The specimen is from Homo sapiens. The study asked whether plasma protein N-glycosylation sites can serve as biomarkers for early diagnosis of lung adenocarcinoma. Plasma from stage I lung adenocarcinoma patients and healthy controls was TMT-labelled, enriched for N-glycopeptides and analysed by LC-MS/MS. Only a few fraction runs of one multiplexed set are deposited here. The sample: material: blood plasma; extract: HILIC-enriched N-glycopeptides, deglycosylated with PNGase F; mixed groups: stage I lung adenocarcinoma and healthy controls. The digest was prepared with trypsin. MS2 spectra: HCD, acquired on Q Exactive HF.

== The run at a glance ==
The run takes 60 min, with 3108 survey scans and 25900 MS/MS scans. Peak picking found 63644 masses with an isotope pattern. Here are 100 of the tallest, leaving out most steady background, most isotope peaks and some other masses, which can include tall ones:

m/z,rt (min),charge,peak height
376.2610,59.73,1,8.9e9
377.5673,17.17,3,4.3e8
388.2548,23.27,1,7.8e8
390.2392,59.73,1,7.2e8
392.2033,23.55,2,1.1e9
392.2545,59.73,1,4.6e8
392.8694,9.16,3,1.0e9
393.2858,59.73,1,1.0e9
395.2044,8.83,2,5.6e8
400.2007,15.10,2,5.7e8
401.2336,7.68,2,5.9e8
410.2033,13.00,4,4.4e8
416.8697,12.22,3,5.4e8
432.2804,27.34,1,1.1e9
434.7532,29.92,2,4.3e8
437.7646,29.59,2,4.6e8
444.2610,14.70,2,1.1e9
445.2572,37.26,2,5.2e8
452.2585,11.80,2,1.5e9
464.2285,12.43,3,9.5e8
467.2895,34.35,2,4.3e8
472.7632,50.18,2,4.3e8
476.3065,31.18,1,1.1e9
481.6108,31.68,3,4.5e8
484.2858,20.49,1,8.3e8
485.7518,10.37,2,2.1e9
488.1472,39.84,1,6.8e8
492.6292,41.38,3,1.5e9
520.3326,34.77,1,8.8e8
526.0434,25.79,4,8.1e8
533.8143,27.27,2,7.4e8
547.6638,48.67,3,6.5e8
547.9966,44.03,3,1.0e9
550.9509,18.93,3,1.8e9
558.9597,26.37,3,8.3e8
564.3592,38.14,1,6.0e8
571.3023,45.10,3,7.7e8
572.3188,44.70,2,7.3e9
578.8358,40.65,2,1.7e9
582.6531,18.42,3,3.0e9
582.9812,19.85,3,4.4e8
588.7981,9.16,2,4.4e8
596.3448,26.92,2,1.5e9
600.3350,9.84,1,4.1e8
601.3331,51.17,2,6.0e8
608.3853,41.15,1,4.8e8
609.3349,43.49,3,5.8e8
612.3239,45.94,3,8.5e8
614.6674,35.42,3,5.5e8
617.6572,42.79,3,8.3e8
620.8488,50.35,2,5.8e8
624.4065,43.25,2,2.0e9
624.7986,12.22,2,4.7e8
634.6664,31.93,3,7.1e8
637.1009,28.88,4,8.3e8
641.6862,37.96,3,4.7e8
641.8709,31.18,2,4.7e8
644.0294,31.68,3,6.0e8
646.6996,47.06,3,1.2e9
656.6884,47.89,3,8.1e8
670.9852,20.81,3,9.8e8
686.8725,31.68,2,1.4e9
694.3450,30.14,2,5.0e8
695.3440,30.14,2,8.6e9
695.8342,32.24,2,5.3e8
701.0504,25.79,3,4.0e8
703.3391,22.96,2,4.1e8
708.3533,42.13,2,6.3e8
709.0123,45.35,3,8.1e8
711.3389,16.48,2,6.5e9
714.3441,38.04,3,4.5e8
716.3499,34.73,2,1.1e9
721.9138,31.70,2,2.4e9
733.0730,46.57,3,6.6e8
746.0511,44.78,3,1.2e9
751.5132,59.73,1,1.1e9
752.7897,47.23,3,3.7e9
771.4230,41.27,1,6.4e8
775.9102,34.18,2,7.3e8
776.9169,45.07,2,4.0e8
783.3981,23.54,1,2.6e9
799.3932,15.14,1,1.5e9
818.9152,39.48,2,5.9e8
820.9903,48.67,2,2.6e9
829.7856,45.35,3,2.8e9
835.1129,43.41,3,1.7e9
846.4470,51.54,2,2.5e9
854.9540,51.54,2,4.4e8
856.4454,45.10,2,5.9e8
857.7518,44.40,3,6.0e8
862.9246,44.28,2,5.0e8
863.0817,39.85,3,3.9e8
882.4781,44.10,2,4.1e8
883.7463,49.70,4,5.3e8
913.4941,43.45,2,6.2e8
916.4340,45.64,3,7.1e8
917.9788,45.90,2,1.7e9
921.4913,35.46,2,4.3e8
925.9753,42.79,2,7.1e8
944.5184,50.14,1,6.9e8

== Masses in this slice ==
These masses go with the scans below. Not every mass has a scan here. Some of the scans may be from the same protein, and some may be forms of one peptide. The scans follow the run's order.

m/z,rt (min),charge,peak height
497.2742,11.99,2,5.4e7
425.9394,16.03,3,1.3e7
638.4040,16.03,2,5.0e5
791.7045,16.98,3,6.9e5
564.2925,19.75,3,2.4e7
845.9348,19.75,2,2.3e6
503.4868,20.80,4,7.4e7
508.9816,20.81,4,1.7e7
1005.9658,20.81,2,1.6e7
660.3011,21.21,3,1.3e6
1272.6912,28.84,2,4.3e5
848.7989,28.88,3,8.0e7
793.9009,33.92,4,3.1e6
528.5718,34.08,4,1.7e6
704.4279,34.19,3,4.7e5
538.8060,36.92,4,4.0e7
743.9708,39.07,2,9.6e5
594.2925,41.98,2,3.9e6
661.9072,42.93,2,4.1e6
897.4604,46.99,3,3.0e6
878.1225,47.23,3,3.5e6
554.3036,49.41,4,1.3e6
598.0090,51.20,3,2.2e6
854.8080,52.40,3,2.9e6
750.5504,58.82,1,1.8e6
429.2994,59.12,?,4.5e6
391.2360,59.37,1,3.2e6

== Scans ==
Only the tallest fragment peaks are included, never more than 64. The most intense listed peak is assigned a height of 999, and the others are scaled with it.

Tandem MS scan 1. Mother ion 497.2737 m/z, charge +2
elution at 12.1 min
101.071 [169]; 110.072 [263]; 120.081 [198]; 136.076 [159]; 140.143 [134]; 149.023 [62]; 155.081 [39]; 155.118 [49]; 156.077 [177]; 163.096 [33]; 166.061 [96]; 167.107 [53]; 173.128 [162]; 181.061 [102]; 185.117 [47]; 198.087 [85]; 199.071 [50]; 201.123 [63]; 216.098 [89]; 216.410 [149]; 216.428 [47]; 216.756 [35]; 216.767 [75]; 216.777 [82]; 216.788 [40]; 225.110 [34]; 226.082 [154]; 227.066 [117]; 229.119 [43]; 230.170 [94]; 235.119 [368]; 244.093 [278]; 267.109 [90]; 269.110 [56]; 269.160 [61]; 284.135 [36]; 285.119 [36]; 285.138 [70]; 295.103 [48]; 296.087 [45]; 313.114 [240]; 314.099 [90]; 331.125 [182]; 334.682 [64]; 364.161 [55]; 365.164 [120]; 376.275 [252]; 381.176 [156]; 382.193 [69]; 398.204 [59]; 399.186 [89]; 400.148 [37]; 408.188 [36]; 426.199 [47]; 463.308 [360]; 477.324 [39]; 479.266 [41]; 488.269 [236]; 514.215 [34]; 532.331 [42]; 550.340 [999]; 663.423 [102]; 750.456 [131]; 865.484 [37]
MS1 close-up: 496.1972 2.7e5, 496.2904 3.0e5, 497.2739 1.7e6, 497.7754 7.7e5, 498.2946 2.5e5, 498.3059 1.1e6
Best hit: QDSISSK[+229.1629]
Confidence: very high, 99%
Protein: Albumin (ALB, P02768) (or a close relative)
Identified fragments:
a1	101.071
int. SI-CO	173.128
int. SI	201.123
a2	216.098
b2-H2O	226.082
b2-NH3	227.066
tag ion	230.170
b2	244.093
b3-H2O	313.114
b3-NH3	314.099
b3	331.125
y1	376.275
b4-H2O	426.199
y2	463.308
parent-H2O²⁺	488.269
b5-NH3	514.215
y3-H2O	532.331
y3	550.340
y4	663.423
y5	750.456
y6	865.484

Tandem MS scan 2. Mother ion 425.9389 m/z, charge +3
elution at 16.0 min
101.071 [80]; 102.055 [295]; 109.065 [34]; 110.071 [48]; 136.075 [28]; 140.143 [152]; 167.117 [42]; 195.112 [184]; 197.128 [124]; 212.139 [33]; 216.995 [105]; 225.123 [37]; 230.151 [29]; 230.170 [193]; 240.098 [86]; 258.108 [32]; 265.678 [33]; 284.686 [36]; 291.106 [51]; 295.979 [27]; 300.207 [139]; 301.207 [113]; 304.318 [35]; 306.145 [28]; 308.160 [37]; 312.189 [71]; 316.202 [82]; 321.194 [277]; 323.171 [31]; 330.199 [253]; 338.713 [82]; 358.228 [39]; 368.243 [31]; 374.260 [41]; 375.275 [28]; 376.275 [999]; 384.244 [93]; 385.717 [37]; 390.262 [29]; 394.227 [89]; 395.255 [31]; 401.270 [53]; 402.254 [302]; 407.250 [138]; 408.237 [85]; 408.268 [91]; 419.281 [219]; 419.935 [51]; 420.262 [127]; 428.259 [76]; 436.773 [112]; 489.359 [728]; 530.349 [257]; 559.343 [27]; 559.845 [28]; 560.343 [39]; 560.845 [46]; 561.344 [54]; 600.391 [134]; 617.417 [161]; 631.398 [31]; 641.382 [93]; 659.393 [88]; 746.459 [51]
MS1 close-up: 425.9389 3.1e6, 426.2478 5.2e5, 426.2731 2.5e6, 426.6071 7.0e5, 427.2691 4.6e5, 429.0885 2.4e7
Best hit: ATK[+229.1629]EQLK[+229.1629]
Confidence: high, 85%
Other possibilities: anything else (very low, 15%)
Protein: Albumin (ALB, P02768)
Identified fragments:
Q immonium	101.071
E immonium	102.055
tag ion	230.170
int. EQ-H2O	240.098
int. EQ	258.108
b3²⁺	265.678
b4-H2O²⁺	321.194
b4²⁺	330.199
y1	376.275
b5-NH3²⁺	385.717
b5²⁺	394.227
parent-H2O³⁺	419.935
parent-NH3³⁺	420.262
y2	489.359
b3	530.349
y3-NH3	600.391
y3	617.417
a4	631.398
b4-H2O	641.382
b4	659.393
y4	746.459

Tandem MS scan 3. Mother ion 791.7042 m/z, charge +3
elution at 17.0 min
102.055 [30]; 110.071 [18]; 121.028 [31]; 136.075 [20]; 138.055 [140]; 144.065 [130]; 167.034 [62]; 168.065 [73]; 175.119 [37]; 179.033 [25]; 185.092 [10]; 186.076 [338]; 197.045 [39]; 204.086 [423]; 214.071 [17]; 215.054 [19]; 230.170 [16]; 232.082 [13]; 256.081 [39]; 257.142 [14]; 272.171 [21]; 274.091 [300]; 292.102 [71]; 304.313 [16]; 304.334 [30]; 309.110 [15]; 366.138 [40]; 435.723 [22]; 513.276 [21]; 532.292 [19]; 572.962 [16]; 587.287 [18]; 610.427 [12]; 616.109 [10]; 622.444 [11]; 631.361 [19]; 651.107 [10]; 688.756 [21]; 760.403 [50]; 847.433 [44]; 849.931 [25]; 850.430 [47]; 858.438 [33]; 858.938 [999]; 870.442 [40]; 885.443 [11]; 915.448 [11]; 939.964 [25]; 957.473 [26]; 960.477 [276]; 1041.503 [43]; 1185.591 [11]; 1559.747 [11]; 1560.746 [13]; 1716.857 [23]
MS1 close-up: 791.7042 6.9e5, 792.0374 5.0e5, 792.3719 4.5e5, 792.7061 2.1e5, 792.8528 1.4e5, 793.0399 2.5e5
Best hit: [+229.1629]-SAGSVESPSVSSTHR plus O-linked sugar of composition HexNAc1Hex1NeuAc1 (+656.228 Da), site not determined
Confidence: high, 90%
Protein: Insulin-like growth factor-binding protein 3 (IGFBP3, P17936)
Identified fragments:
E immonium	102.055
H immonium	110.071
oxonium HexNAc fragment	138.055
oxonium HexNAc fragment	144.065
oxonium HexNAc-2H2O	168.065
y1	175.119
int. SP	185.092
oxonium HexNAc-H2O	186.076
oxonium HexNAc	204.086
tag ion	230.170
oxonium NeuAc-H2O	274.091
oxonium NeuAc	292.102
oxonium HexHexNAc	366.138
y8²⁺	435.723
b4	532.292
Y0³⁺	572.962
y5	587.287
b5	631.361
b6	760.403
b7	847.433
Y0²⁺	858.938
y8	870.442
y9	957.473
Y1²⁺	960.477
y11	1185.591
Y0	1716.857

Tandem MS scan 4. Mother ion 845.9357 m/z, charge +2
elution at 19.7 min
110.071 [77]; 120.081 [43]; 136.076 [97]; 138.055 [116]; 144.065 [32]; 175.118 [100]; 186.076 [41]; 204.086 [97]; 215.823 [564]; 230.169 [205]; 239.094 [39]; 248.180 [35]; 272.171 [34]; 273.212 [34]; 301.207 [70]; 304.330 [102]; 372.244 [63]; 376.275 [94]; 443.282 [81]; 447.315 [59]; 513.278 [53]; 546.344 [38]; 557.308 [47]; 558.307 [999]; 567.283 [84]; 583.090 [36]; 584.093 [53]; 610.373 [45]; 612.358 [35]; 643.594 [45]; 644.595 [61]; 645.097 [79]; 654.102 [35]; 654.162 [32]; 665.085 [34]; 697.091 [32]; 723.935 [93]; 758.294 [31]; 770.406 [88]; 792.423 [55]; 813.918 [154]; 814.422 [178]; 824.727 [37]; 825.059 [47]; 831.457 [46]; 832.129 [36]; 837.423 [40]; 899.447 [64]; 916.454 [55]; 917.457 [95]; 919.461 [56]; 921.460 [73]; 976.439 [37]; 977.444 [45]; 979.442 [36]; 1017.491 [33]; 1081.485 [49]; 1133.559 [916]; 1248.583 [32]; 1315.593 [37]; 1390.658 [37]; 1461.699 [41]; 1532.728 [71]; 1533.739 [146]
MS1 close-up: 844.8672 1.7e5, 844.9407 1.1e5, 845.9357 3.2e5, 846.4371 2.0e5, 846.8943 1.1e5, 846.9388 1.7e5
Best hit: [+229.1629]-AAADPHEC[+57.0215]YAK[+229.1629]
Confidence: very high, 99%
Protein: Albumin (ALB, P02768)
Identified fragments:
H immonium	110.071
Y immonium	136.076
tag ion	230.169
a1	273.212
b1	301.207
b2	372.244
y1	376.275
b3	443.282
y2	447.315
b4	558.307
y7²⁺	567.283
y3	610.373
int. PHEC[+57.0215]YA	758.294
y4	770.406
b6	792.423
parent-NH3²⁺	837.423
y5	899.447
b7	921.460
b8	1081.485
y7	1133.559
y8	1248.583
b10	1315.593
y10	1390.658

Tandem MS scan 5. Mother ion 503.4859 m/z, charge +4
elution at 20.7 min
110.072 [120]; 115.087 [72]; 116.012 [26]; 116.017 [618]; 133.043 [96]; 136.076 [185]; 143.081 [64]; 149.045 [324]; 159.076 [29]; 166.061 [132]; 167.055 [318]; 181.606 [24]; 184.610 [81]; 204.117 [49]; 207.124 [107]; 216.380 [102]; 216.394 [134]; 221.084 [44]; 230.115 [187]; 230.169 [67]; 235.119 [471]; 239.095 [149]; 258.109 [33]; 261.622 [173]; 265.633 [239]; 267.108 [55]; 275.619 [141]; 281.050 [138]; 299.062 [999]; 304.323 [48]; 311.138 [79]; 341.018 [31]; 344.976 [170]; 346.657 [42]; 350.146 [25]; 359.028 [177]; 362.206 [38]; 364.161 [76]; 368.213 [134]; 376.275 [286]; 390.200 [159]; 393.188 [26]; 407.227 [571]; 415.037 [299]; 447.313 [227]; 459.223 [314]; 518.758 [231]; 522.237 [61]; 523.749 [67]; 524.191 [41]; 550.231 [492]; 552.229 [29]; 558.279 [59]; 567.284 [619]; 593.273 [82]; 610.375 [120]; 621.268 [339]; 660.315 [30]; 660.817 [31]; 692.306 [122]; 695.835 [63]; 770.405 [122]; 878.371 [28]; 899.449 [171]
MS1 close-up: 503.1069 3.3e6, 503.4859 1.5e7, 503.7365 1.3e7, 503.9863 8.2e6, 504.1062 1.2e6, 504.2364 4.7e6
Against scan 4, the neutral mass is about 320.06 Da heavier. The peaks in common include that scan's y1, y2, y3, y4, y5 and y7²⁺. Moved by the same mass: scan 4's b1 to 621.268 (b3 here), b2 to 692.306 (b4 here), b4 to 878.371 (b6 here).
Best hit: [+229.1629]-C[+57.0215]C[+57.0215]AAADPHEC[+57.0215]YAK[+229.1629]
Confidence: very high, 99%
Protein: Albumin (ALB, P02768)
Identified fragments:
H immonium	110.072
C(cam) immonium	133.043
Y immonium	136.076
tag ion	230.169
int. AAD	258.109
int. DPH	350.146
a1	362.206
int. PHE	364.161
y1	376.275
b1	390.200
y2	447.313
y6²⁺	518.758
a2	522.237
int. PHEC[+57.0215]	524.191
b2	550.231
y7-H2O²⁺	558.279
y7²⁺	567.284
a3	593.273
y3	610.375
b3	621.268
y9²⁺	660.315
y9²⁺ M+1	660.817
b4	692.306
y10²⁺	695.835
y4	770.405
b6	878.371
y5	899.449

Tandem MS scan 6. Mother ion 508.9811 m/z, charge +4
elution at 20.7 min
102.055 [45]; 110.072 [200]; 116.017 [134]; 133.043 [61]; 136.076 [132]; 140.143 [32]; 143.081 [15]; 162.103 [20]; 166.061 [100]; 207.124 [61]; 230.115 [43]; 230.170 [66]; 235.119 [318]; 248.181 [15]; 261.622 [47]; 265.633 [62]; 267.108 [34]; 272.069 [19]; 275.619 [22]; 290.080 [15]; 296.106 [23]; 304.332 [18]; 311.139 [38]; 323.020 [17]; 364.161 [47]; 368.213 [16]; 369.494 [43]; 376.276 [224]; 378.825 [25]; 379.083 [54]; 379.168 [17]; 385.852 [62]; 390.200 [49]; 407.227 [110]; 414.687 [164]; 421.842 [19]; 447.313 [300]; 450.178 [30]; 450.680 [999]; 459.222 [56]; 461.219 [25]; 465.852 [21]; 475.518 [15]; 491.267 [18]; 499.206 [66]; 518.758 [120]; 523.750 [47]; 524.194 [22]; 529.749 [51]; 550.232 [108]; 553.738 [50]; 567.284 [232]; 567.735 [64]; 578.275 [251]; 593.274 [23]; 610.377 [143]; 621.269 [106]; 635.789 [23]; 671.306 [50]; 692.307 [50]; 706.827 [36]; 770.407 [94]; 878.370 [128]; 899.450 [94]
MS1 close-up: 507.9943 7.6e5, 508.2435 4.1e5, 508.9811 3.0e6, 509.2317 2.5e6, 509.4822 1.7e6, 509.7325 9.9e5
Best hit: no peptide assigned

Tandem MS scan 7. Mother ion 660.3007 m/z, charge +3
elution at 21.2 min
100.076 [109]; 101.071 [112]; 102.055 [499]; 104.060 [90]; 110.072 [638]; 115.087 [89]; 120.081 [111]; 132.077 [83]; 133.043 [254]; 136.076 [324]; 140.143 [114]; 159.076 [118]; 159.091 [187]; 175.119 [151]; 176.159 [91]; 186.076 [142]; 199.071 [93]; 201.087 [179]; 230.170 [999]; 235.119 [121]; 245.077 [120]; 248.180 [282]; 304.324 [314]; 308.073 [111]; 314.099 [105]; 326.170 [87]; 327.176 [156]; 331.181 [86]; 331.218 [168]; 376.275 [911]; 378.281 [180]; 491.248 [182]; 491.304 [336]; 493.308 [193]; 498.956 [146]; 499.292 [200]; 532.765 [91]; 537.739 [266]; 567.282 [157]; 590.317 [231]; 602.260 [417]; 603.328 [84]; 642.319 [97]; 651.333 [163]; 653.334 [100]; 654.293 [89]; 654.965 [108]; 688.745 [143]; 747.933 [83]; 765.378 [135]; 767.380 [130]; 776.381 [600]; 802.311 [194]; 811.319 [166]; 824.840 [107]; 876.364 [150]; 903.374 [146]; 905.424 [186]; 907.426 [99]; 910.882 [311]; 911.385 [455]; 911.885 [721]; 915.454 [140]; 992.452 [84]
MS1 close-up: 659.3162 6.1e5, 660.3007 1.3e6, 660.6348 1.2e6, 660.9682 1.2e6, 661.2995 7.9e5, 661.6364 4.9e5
Best hit: [+229.1629]-TC[+57.0215]VADESAENC[+57.0215]DK[+229.1629] and a sodium ion in place of a proton (+21.982 Da), position not fixed by the fragments
Confidence: high, 90%
Protein: Albumin (ALB, P02768)
Identified fragments:
E immonium	102.055
C(cam) immonium	133.043
tag ion	230.170
y3²⁺	326.170
b1	331.218
y1	376.275
b2	491.248
y2	491.304
y7²⁺	537.739
b3	590.317
y8²⁺	602.260
y3	651.333
parent-H2O³⁺	654.293
y4	765.378
b5	776.381
y12²⁺	824.840
b6	905.424
b7	992.452

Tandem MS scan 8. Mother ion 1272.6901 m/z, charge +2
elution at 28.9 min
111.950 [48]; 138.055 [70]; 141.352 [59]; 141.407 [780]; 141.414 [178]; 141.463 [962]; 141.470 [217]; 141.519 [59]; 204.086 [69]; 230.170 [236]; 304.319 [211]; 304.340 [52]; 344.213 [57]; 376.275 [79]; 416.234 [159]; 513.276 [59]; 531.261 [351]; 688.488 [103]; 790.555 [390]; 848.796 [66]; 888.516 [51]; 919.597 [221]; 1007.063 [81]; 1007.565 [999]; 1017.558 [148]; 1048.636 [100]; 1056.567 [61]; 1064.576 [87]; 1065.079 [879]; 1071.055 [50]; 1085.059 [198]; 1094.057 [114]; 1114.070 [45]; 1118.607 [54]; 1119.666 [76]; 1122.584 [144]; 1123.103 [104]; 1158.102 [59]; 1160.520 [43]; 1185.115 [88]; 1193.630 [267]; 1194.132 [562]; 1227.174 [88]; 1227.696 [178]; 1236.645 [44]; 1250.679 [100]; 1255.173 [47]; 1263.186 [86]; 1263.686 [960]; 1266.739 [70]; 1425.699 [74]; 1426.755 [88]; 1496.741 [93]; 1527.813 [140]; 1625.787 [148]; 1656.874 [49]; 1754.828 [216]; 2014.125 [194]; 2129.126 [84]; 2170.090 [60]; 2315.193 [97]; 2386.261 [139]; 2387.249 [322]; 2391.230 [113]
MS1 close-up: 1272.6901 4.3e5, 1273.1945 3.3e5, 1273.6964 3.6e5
Best hit: [+229.1629]-ADDK[+229.1629]ETC[+57.0215]FAEEGK[+229.1629]K[+229.1629]
Confidence: very high, 99%
Protein: Albumin (ALB, P02768)
Identified fragments:
tag ion	230.170
y1	376.275
b2	416.234
b3	531.261
y3	790.555
b4	888.516
y4	919.597
y11²⁺	1007.565
b5	1017.558
y5	1048.636
y12-NH3²⁺	1056.567
y12²⁺	1065.079
b13²⁺	1085.059
y13-NH3²⁺	1114.070
b6	1118.607
y6	1119.666
y13²⁺	1122.584
parent-H2O²⁺	1263.686
y7	1266.739
b8	1425.699
y8	1426.755
b9	1496.741
y9	1527.813
b10	1625.787
y10	1656.874
b11	1754.828
y11	2014.125
y12	2129.126

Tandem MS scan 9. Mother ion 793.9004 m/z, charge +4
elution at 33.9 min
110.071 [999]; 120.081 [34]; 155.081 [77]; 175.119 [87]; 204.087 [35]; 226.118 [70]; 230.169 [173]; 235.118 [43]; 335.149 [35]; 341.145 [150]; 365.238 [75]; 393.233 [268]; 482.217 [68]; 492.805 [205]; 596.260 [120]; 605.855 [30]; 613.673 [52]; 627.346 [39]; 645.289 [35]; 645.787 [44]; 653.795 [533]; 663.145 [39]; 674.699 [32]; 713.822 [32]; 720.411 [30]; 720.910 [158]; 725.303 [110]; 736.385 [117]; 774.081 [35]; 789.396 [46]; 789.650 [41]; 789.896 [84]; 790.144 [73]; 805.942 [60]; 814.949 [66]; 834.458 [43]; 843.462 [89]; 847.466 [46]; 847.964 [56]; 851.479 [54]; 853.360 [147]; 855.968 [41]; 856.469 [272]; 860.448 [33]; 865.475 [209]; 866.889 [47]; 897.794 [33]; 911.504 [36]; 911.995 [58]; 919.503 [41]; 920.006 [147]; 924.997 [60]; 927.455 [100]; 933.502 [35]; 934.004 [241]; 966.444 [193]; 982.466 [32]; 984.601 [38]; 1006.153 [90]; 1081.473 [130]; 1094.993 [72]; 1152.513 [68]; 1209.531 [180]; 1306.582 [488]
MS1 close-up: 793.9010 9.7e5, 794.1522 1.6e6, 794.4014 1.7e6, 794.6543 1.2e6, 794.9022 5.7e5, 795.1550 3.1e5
Best hit: [+229.1629]-YPHK[+229.1629]PEINSTTHPGADLQENFC[+57.0215]R selected as M+3
Confidence: moderate, 65%
Other possibilities: [+229.1629]-YPHK[+229.1629]PEIN[+0.9840]STTHPGADLQENFC[+57.0215]R selected as M+2 (very low, 35%)
The extra dalton could be deamidation or an isotope peak.
Protein: Prothrombin (F2, P00734)
Identified fragments for the first candidate:
H immonium	110.071
F immonium	120.081
int. PG	155.081
y1	175.119
int. PGA	226.118
tag ion	230.169
int. PH	235.118
y2	335.149
int. PGAD	341.145
a1	365.238
b1	393.233
y3	482.217
b4²⁺	492.805
y4	596.260
b6²⁺	605.855
b3	627.346
y11²⁺	653.795
y5	725.303
y6	853.360
y15²⁺	866.889
y7	966.444
b4	984.601
y8	1081.473
y9	1152.513
y10	1209.531
y11	1306.582

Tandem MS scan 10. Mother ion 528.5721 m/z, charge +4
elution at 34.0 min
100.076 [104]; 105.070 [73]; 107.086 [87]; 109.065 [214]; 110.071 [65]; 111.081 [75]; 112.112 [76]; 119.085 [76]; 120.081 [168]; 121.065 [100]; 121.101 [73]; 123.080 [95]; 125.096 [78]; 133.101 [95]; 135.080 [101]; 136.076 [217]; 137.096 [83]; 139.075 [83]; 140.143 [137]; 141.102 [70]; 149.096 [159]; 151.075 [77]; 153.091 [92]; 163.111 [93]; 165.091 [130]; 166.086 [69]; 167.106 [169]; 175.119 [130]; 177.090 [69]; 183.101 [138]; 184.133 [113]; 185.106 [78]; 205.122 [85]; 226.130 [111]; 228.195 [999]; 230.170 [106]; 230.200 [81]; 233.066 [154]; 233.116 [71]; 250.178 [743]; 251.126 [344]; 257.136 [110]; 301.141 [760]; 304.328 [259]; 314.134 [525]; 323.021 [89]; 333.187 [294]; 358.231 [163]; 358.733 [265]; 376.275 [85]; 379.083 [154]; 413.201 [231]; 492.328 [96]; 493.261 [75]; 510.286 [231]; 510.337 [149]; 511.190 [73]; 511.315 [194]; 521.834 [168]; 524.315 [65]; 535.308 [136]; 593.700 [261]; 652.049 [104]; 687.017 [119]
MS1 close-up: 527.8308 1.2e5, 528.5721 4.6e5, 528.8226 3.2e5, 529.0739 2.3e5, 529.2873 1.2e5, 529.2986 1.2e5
Best hit: no confident match

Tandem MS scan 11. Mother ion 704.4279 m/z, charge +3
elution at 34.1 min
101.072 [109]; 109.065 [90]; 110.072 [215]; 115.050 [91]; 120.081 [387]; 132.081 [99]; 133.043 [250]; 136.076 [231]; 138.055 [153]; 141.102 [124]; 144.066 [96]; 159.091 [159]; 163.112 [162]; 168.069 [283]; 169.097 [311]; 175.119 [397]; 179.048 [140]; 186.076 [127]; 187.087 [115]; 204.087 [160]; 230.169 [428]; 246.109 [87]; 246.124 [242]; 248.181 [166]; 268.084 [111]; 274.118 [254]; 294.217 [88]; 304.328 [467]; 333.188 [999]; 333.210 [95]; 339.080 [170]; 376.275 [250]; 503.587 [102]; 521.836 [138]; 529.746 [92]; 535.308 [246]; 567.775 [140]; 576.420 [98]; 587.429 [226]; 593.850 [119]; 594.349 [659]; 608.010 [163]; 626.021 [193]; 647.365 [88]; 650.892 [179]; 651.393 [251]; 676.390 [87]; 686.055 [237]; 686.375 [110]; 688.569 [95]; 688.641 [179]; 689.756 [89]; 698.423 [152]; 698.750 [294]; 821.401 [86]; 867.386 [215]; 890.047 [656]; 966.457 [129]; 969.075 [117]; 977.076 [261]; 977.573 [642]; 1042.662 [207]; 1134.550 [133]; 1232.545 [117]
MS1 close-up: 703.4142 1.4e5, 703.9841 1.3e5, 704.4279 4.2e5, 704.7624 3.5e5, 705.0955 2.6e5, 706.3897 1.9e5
Best hit: none found

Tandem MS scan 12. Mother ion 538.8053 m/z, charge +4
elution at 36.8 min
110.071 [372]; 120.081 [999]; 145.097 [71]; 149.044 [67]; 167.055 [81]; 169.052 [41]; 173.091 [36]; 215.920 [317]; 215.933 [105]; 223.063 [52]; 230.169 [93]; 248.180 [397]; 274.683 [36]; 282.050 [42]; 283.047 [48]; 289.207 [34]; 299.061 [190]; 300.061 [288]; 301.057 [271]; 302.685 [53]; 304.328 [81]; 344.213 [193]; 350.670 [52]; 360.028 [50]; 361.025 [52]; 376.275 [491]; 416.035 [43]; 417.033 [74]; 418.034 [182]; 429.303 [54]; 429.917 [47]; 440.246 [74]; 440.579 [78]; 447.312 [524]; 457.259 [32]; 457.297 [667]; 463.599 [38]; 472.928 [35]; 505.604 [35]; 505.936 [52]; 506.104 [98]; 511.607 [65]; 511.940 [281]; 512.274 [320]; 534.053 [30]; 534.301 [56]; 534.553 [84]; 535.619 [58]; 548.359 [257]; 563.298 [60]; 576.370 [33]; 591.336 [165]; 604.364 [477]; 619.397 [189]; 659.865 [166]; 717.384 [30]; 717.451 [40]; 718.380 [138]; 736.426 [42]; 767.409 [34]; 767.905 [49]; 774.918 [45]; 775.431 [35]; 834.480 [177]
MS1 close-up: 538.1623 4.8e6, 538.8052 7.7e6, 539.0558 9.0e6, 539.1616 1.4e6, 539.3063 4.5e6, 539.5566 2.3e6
Best hit: [+229.1629]-NIFISPVSISMALAM[+15.9949]LSL
Confidence: very low, 20%
Other possibilities: [+229.1629]-NIFISPVSISM[+15.9949]ALAMLSL (very low, 10%); anything else (moderate, 70%)
The fragments leave the site open.
Protein: Corticosteroid-binding globulin (SERPINA6, P08185), if the peptide is right
Identified fragments for the first candidate:
F immonium	120.081
tag ion	230.169
b1	344.213
a2	429.303
b2	457.297
parent-H2O⁴⁺	534.301
parent-NH3⁴⁺	534.553
a3	576.370
b3	604.364
b4	717.451

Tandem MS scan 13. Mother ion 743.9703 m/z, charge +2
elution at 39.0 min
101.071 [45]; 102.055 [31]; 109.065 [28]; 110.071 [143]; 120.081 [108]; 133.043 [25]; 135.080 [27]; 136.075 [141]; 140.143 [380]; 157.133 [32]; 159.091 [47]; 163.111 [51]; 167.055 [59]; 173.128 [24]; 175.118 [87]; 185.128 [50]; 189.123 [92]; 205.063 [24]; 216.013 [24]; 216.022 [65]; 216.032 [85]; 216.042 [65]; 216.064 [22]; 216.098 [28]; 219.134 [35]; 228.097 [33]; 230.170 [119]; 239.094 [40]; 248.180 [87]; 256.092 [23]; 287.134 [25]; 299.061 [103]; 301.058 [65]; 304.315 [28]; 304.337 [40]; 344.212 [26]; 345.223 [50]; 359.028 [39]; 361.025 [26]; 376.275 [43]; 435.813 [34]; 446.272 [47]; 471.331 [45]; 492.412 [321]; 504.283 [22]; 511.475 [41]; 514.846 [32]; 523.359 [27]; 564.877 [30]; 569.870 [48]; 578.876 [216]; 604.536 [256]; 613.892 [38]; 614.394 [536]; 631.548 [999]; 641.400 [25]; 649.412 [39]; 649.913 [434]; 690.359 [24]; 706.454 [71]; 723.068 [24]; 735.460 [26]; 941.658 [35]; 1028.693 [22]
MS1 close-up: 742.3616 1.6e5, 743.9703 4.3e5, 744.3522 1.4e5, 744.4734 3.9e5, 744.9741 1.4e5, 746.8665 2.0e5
Best hit: [+229.1629]-K[+229.1629]LVAASQAALG
Confidence: very high, 98%
Protein: Albumin (ALB, P02768)
Identified fragments:
Q immonium	101.071
y2	189.123
tag ion	230.170
int. ASQ	287.134
b5²⁺	471.331
b6²⁺	514.846
b7-H2O²⁺	569.870
b7²⁺	578.876
b8²⁺	614.394
b9-NH3²⁺	641.400
b9²⁺	649.913
b10²⁺	706.454
parent-NH3²⁺	735.460
b5	941.658
b6	1028.693

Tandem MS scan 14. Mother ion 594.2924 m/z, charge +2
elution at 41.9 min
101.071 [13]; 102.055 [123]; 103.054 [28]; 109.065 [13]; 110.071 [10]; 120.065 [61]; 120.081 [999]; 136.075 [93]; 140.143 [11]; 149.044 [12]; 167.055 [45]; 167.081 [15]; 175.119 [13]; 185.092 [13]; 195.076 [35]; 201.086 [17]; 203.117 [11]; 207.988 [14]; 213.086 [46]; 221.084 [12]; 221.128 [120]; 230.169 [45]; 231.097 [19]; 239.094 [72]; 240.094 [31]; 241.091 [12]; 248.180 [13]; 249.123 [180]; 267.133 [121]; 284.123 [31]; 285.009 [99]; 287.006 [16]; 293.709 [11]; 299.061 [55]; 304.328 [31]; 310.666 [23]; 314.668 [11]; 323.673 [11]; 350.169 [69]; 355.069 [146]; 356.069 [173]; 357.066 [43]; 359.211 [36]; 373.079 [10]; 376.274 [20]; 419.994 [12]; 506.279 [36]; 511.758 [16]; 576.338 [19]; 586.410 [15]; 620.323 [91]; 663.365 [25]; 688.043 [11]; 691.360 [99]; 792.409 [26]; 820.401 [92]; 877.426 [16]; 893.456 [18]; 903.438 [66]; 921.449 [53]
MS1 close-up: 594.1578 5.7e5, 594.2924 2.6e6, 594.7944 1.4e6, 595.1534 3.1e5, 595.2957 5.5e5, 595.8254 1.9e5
Best hit: [+229.1629]-EFNAETFT
Confidence: very high, 99%
Protein: Albumin (ALB, P02768)
Identified fragments:
y1-H2O	102.055
y1	120.065
F immonium	120.081
int. AE	201.086
int. ET-H2O	213.086
tag ion	230.169
int. ET	231.097
y2-H2O	249.123
y2	267.133
y3-H2O	350.169
b1	359.211
b2	506.279
b3	620.323
a4	663.365
b4	691.360
a5	792.409
b5	820.401
a6	893.456
b6-H2O	903.438
b6	921.449

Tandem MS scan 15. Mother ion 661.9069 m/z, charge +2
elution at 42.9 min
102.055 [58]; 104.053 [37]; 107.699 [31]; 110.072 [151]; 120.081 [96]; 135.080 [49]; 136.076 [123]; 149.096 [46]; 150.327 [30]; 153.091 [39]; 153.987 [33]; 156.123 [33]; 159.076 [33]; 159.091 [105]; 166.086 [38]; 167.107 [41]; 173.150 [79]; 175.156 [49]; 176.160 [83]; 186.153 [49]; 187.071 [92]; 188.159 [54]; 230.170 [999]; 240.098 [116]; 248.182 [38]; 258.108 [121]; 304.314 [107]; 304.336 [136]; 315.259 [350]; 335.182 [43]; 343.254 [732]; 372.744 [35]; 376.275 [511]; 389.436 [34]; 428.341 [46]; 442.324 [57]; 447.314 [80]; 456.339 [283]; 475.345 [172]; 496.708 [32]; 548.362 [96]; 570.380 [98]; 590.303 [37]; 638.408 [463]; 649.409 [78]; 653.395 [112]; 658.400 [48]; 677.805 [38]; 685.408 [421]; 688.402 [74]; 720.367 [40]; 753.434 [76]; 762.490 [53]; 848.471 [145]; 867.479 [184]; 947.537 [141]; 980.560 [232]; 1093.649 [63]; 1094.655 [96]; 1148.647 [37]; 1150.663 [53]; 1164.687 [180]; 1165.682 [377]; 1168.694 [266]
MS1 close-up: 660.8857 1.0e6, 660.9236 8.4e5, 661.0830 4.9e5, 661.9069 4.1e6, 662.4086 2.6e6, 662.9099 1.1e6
Best hit: [+229.1629]-LINDYVK[+229.1629]
Confidence: very high, 99%
Protein: Alpha-1-antichymotrypsin (SERPINA3, P01011)
Identified fragments:
Y immonium	136.076
tag ion	230.170
a1	315.259
b1	343.254
y1	376.275
a2	428.341
b2	456.339
y2	475.345
b3	570.380
y3	638.408
parent-NH3²⁺	653.395
b4	685.408
y4	753.434
b5	848.471
y5	867.479
b6	947.537
y6	980.560

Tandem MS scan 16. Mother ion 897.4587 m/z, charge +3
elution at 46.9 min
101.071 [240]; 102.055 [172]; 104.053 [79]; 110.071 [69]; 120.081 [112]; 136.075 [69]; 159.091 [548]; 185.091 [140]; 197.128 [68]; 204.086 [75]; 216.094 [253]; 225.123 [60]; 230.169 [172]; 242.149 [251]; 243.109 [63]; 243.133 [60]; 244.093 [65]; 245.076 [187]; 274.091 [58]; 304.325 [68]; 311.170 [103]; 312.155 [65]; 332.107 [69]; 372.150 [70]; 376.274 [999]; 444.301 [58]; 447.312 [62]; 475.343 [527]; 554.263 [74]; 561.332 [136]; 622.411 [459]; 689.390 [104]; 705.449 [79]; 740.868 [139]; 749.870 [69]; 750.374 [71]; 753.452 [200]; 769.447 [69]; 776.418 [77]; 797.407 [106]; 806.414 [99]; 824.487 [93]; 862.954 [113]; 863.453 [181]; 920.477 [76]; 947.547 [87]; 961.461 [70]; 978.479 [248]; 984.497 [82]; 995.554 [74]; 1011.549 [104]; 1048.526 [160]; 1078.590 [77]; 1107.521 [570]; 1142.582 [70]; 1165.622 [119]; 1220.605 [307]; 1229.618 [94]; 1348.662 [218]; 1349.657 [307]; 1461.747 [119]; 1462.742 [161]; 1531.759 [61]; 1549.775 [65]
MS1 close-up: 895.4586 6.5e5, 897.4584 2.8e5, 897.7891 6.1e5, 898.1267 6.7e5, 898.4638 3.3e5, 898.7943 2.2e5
Best hit: [+229.1629]-TLN[+0.9840]QSSDELQLSM[+15.9949]GNAMFVK[+229.1629] selected as M+2
Confidence: low, 40%
Other possibilities: [+229.1629]-TLNQSSDELQLSM[+15.9949]GNAMFVK[+229.1629] selected as M+3 (very low, 30%); [+229.1629]-TLNQ[+0.9840]SSDELQLSM[+15.9949]GNAMFVK[+229.1629] selected as M+2 (very low, 10%); [+229.1629]-TLNQSSDELQ[+0.9840]LSM[+15.9949]GNAMFVK[+229.1629] selected as M+2 (very low, 10%)
The extra dalton could be deamidation or an isotope peak.
Protein: Alpha-1-antichymotrypsin (SERPINA3, P01011)
Identified fragments for the first candidate:
Q immonium	101.071
E immonium	102.055
M immonium	104.053
F immonium	120.081
tag ion	230.169
int. GNA	243.109
int. SDE	332.107
y1	376.274
b2	444.301
y2	475.343
y3	622.411
y4	753.452
y5	824.487
y7	995.554
y8-CH4SO	1078.590
y8	1142.582
y9-CH4SO	1165.622
y9	1229.618

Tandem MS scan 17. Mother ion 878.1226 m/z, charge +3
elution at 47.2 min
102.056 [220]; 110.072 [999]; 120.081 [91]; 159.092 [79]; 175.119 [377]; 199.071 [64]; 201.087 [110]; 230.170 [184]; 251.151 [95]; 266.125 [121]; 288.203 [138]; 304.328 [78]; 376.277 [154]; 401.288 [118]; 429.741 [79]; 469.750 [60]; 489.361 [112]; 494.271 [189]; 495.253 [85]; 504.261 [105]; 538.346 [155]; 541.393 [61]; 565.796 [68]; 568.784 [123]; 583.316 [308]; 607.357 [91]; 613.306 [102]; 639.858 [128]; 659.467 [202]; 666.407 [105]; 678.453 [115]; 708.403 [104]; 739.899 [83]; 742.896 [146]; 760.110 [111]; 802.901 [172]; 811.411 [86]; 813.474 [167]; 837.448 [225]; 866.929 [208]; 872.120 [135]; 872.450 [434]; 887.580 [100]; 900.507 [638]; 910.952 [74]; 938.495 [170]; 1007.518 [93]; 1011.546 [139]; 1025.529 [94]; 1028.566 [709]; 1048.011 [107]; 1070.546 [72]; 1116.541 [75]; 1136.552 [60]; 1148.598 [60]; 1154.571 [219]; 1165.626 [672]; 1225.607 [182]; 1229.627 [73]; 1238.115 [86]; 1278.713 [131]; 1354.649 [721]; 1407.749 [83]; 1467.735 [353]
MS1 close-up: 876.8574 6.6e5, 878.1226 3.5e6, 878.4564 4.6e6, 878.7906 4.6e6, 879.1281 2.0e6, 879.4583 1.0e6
Best hit: [+229.1629]-FNLTETSEAEIHQSFQHLLR selected as M+3
Confidence: moderate, 75%
Other possibilities: [+229.1629]-FN[+0.9840]LTETSEAEIHQSFQHLLR selected as M+2 (very low, 20%)
The extra dalton could be deamidation or an isotope peak.
Protein: Alpha-1-antichymotrypsin (SERPINA3, P01011)
Identified fragments for the first candidate:
E immonium	102.056
H immonium	110.072
F immonium	120.081
y1	175.119
int. EA	201.087
tag ion	230.170
int. IH	251.151
int. HQ	266.125
y2	288.203
y3	401.288
y4	538.346
y9²⁺	583.316
y10²⁺	639.858
y5	666.407
y12²⁺	739.899
y6	813.474
y7	900.507
y8-NH3	1011.546
y8	1028.566
y9-NH3	1148.598
y9	1165.626
y10	1278.713
y11	1407.749

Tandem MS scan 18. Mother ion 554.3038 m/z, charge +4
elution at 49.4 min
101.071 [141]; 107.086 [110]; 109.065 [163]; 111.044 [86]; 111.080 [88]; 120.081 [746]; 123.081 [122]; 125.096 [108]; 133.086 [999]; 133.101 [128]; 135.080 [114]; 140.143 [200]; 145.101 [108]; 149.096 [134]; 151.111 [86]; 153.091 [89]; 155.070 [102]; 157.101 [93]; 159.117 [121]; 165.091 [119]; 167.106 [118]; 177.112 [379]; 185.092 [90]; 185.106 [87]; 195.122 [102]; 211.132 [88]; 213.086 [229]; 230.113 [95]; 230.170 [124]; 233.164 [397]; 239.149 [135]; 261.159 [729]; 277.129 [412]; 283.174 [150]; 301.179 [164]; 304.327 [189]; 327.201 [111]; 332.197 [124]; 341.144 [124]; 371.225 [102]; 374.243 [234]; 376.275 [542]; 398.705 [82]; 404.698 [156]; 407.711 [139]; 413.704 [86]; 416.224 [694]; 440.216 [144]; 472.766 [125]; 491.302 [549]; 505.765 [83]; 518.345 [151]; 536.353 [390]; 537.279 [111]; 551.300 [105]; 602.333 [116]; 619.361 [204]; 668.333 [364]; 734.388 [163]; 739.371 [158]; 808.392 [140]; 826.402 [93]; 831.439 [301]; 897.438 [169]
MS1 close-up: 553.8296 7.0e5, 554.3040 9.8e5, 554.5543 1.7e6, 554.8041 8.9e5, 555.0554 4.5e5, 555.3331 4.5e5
Best hit: [+229.1629]-YTGN[+0.9840]ASALFILPDQDK[+229.1629] selected as M+2
Confidence: low, 55%
Other possibilities: [+229.1629]-YTGNASALFILPDQDK[+229.1629] selected as M+3 (very low, 35%)
The extra dalton could be deamidation or an isotope peak.
Protein: Alpha-1-antichymotrypsin (SERPINA3, P01011)
Identified fragments for the first candidate:
Q immonium	101.071
F immonium	120.081
int. ASA	230.113
tag ion	230.170
y3-H2O²⁺	301.179
int. ALF	332.197
int. PDQ	341.144
int. LFI	374.243
y1	376.275
y5-NH3²⁺	407.711
y5²⁺	416.224
y6²⁺	472.766
y2	491.302
b3	551.300
y3-NH3	602.333
y3	619.361
y4	734.388
y5	831.439

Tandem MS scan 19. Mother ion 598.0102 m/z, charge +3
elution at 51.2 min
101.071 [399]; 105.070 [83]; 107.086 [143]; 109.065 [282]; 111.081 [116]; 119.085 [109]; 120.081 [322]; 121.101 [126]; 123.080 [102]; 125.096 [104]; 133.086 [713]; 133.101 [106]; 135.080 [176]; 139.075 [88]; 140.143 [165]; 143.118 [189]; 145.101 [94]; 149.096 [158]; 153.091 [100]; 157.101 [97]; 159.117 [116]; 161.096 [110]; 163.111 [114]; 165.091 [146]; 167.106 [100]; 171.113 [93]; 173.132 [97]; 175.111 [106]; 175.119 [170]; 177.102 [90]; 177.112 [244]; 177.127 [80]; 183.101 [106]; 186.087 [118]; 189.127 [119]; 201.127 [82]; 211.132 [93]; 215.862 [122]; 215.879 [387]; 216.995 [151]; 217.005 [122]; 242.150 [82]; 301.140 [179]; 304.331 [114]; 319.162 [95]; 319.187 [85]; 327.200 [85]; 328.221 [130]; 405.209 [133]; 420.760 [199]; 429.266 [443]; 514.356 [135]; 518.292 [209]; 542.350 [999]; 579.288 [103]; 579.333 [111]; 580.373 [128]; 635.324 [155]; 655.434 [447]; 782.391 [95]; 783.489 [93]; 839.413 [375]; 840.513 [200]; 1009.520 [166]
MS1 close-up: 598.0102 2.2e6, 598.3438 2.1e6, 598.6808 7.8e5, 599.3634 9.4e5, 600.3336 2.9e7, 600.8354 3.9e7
Best hit: [+229.1629]-AQLLQGLGFNLTER selected as M+3
Confidence: moderate, 70%
Other possibilities: [+229.1629]-AQLLQGLGFN[+0.9840]LTER selected as M+2 (very low, 30%)
The extra dalton could be deamidation or an isotope peak.
Protein: Corticosteroid-binding globulin (SERPINA6, P08185)
Identified fragments for the first candidate:
Q immonium	101.071
F immonium	120.081
y1	175.119
y3	405.209
b2	429.266
a3	514.356
y4	518.292
b3	542.350
b4	655.434
b5	783.489
b6	840.513

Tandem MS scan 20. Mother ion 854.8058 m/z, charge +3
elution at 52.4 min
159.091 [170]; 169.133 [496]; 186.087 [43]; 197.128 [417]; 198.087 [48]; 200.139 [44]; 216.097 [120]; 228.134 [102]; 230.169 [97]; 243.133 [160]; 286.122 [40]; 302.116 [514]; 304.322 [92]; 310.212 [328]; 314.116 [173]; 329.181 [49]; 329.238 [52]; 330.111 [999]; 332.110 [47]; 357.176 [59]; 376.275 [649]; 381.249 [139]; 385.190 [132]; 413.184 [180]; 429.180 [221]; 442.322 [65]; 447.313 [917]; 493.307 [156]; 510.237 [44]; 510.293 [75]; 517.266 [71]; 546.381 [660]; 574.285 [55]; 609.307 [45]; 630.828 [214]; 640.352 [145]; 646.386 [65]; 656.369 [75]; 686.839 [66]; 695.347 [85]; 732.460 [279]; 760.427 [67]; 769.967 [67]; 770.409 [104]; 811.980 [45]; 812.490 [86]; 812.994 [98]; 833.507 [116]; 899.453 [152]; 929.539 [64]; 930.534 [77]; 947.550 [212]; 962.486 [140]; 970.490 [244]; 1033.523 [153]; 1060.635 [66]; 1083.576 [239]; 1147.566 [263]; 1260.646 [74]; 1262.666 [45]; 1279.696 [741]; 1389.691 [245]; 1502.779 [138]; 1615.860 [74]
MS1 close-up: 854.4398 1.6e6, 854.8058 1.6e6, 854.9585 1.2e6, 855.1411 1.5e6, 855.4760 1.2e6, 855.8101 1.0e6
Best hit: [+229.1629]-VLSNN[+0.9840]SDANLELINTWVAK[+229.1629] selected as M+2
Confidence: very low, 30%
Other possibilities: [+229.1629]-VLSNNSDAN[+0.9840]LELINTWVAK[+229.1629] selected as M+2 (very low, 25%); [+229.1629]-VLSN[+0.9840]NSDANLELINTWVAK[+229.1629] selected as M+2 (very low, 20%); [+229.1629]-VLSNNSDANLELINTWVAK[+229.1629] selected as M+3 (very low, 15%)
The extra dalton could be deamidation or an isotope peak.
Protein: Plasma protease C1 inhibitor (SERPING1, P05155)
Identified fragments for the first candidate:
W immonium	159.091
tag ion	230.169
int. INT	329.181
b1	329.238
int. NLE	357.176
y1	376.275
b2	442.322
y2	447.313
y3	546.381
y4	732.460
y5	833.507
y6-H2O	929.539
y6-H2O M+1	930.534
y6	947.550
y7	1060.635

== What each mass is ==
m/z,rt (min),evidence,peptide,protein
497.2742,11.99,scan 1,QDSISSK[+229.1629],ALB (or a close relative)
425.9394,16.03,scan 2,ATK[+229.1629]EQLK[+229.1629],ALB
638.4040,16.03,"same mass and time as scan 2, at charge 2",ATK[+229.1629]EQLK[+229.1629],ALB
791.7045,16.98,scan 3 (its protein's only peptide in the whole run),"[+229.1629]-SAGSVESPSVSSTHR plus O-linked sugar of composition HexNAc1Hex1NeuAc1 (+656.228 Da), site not determined",IGFBP3 (rests on one peptide)
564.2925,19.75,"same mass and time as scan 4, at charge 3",[+229.1629]-AAADPHEC[+57.0215]YAK[+229.1629],ALB
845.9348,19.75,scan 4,[+229.1629]-AAADPHEC[+57.0215]YAK[+229.1629],ALB
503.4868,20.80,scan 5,[+229.1629]-C[+57.0215]C[+57.0215]AAADPHEC[+57.0215]YAK[+229.1629],ALB
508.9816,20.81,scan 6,unassigned,-
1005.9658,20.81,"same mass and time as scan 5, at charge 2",[+229.1629]-C[+57.0215]C[+57.0215]AAADPHEC[+57.0215]YAK[+229.1629],ALB
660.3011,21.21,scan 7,"[+229.1629]-TC[+57.0215]VADESAENC[+57.0215]DK[+229.1629] and a sodium ion in place of a proton (+21.982 Da), position not fixed by the fragments",ALB
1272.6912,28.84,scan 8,[+229.1629]-ADDK[+229.1629]ETC[+57.0215]FAEEGK[+229.1629]K[+229.1629],ALB
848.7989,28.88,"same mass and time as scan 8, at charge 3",[+229.1629]-ADDK[+229.1629]ETC[+57.0215]FAEEGK[+229.1629]K[+229.1629],ALB
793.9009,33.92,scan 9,[+229.1629]-YPHK[+229.1629]PEINSTTHPGADLQENFC[+57.0215]R selected as M+3 (uncertain),F2
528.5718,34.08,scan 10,unassigned,-
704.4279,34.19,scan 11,unassigned,-
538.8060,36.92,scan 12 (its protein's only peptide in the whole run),[+229.1629]-NIFISPVSISMALAM[+15.9949]LSL (only a guess),"SERPINA6, if the peptide is right (rests on one peptide)"
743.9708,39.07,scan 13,[+229.1629]-K[+229.1629]LVAASQAALG,ALB
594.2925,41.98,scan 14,[+229.1629]-EFNAETFT,ALB
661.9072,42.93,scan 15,[+229.1629]-LINDYVK[+229.1629],SERPINA3
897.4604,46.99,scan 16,[+229.1629]-TLN[+0.9840]QSSDELQLSM[+15.9949]GNAMFVK[+229.1629] selected as M+2 (uncertain),SERPINA3
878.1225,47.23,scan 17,[+229.1629]-FNLTETSEAEIHQSFQHLLR selected as M+3 (uncertain),SERPINA3
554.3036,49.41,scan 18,[+229.1629]-YTGN[+0.9840]ASALFILPDQDK[+229.1629] selected as M+2 (uncertain),SERPINA3
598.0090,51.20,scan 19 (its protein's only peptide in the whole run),[+229.1629]-AQLLQGLGFNLTER selected as M+3 (uncertain),SERPINA6 (rests on one peptide)
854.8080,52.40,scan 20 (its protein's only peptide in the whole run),[+229.1629]-VLSNN[+0.9840]SDANLELINTWVAK[+229.1629] selected as M+2 (uncertain),SERPING1 (rests on one peptide)
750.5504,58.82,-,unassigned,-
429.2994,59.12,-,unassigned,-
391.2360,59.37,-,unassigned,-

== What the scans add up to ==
- Scans 1, 2, 4, 5, 7, 8, 13 and 14: 8 peptides of Albumin (ALB, P02768). These scans cover residues 76-88, 292-298, 384-396, 525-532, 563-569 and 585-608 of its 609 residues. 1 of the peptides could also come from a close relative.
- Scans 15, 16, 17 and 18: 4 peptides of Alpha-1-antichymotrypsin (SERPINA3, P01011). These scans cover residues 105-144, 179-185 and 268-283 of its 423 residues.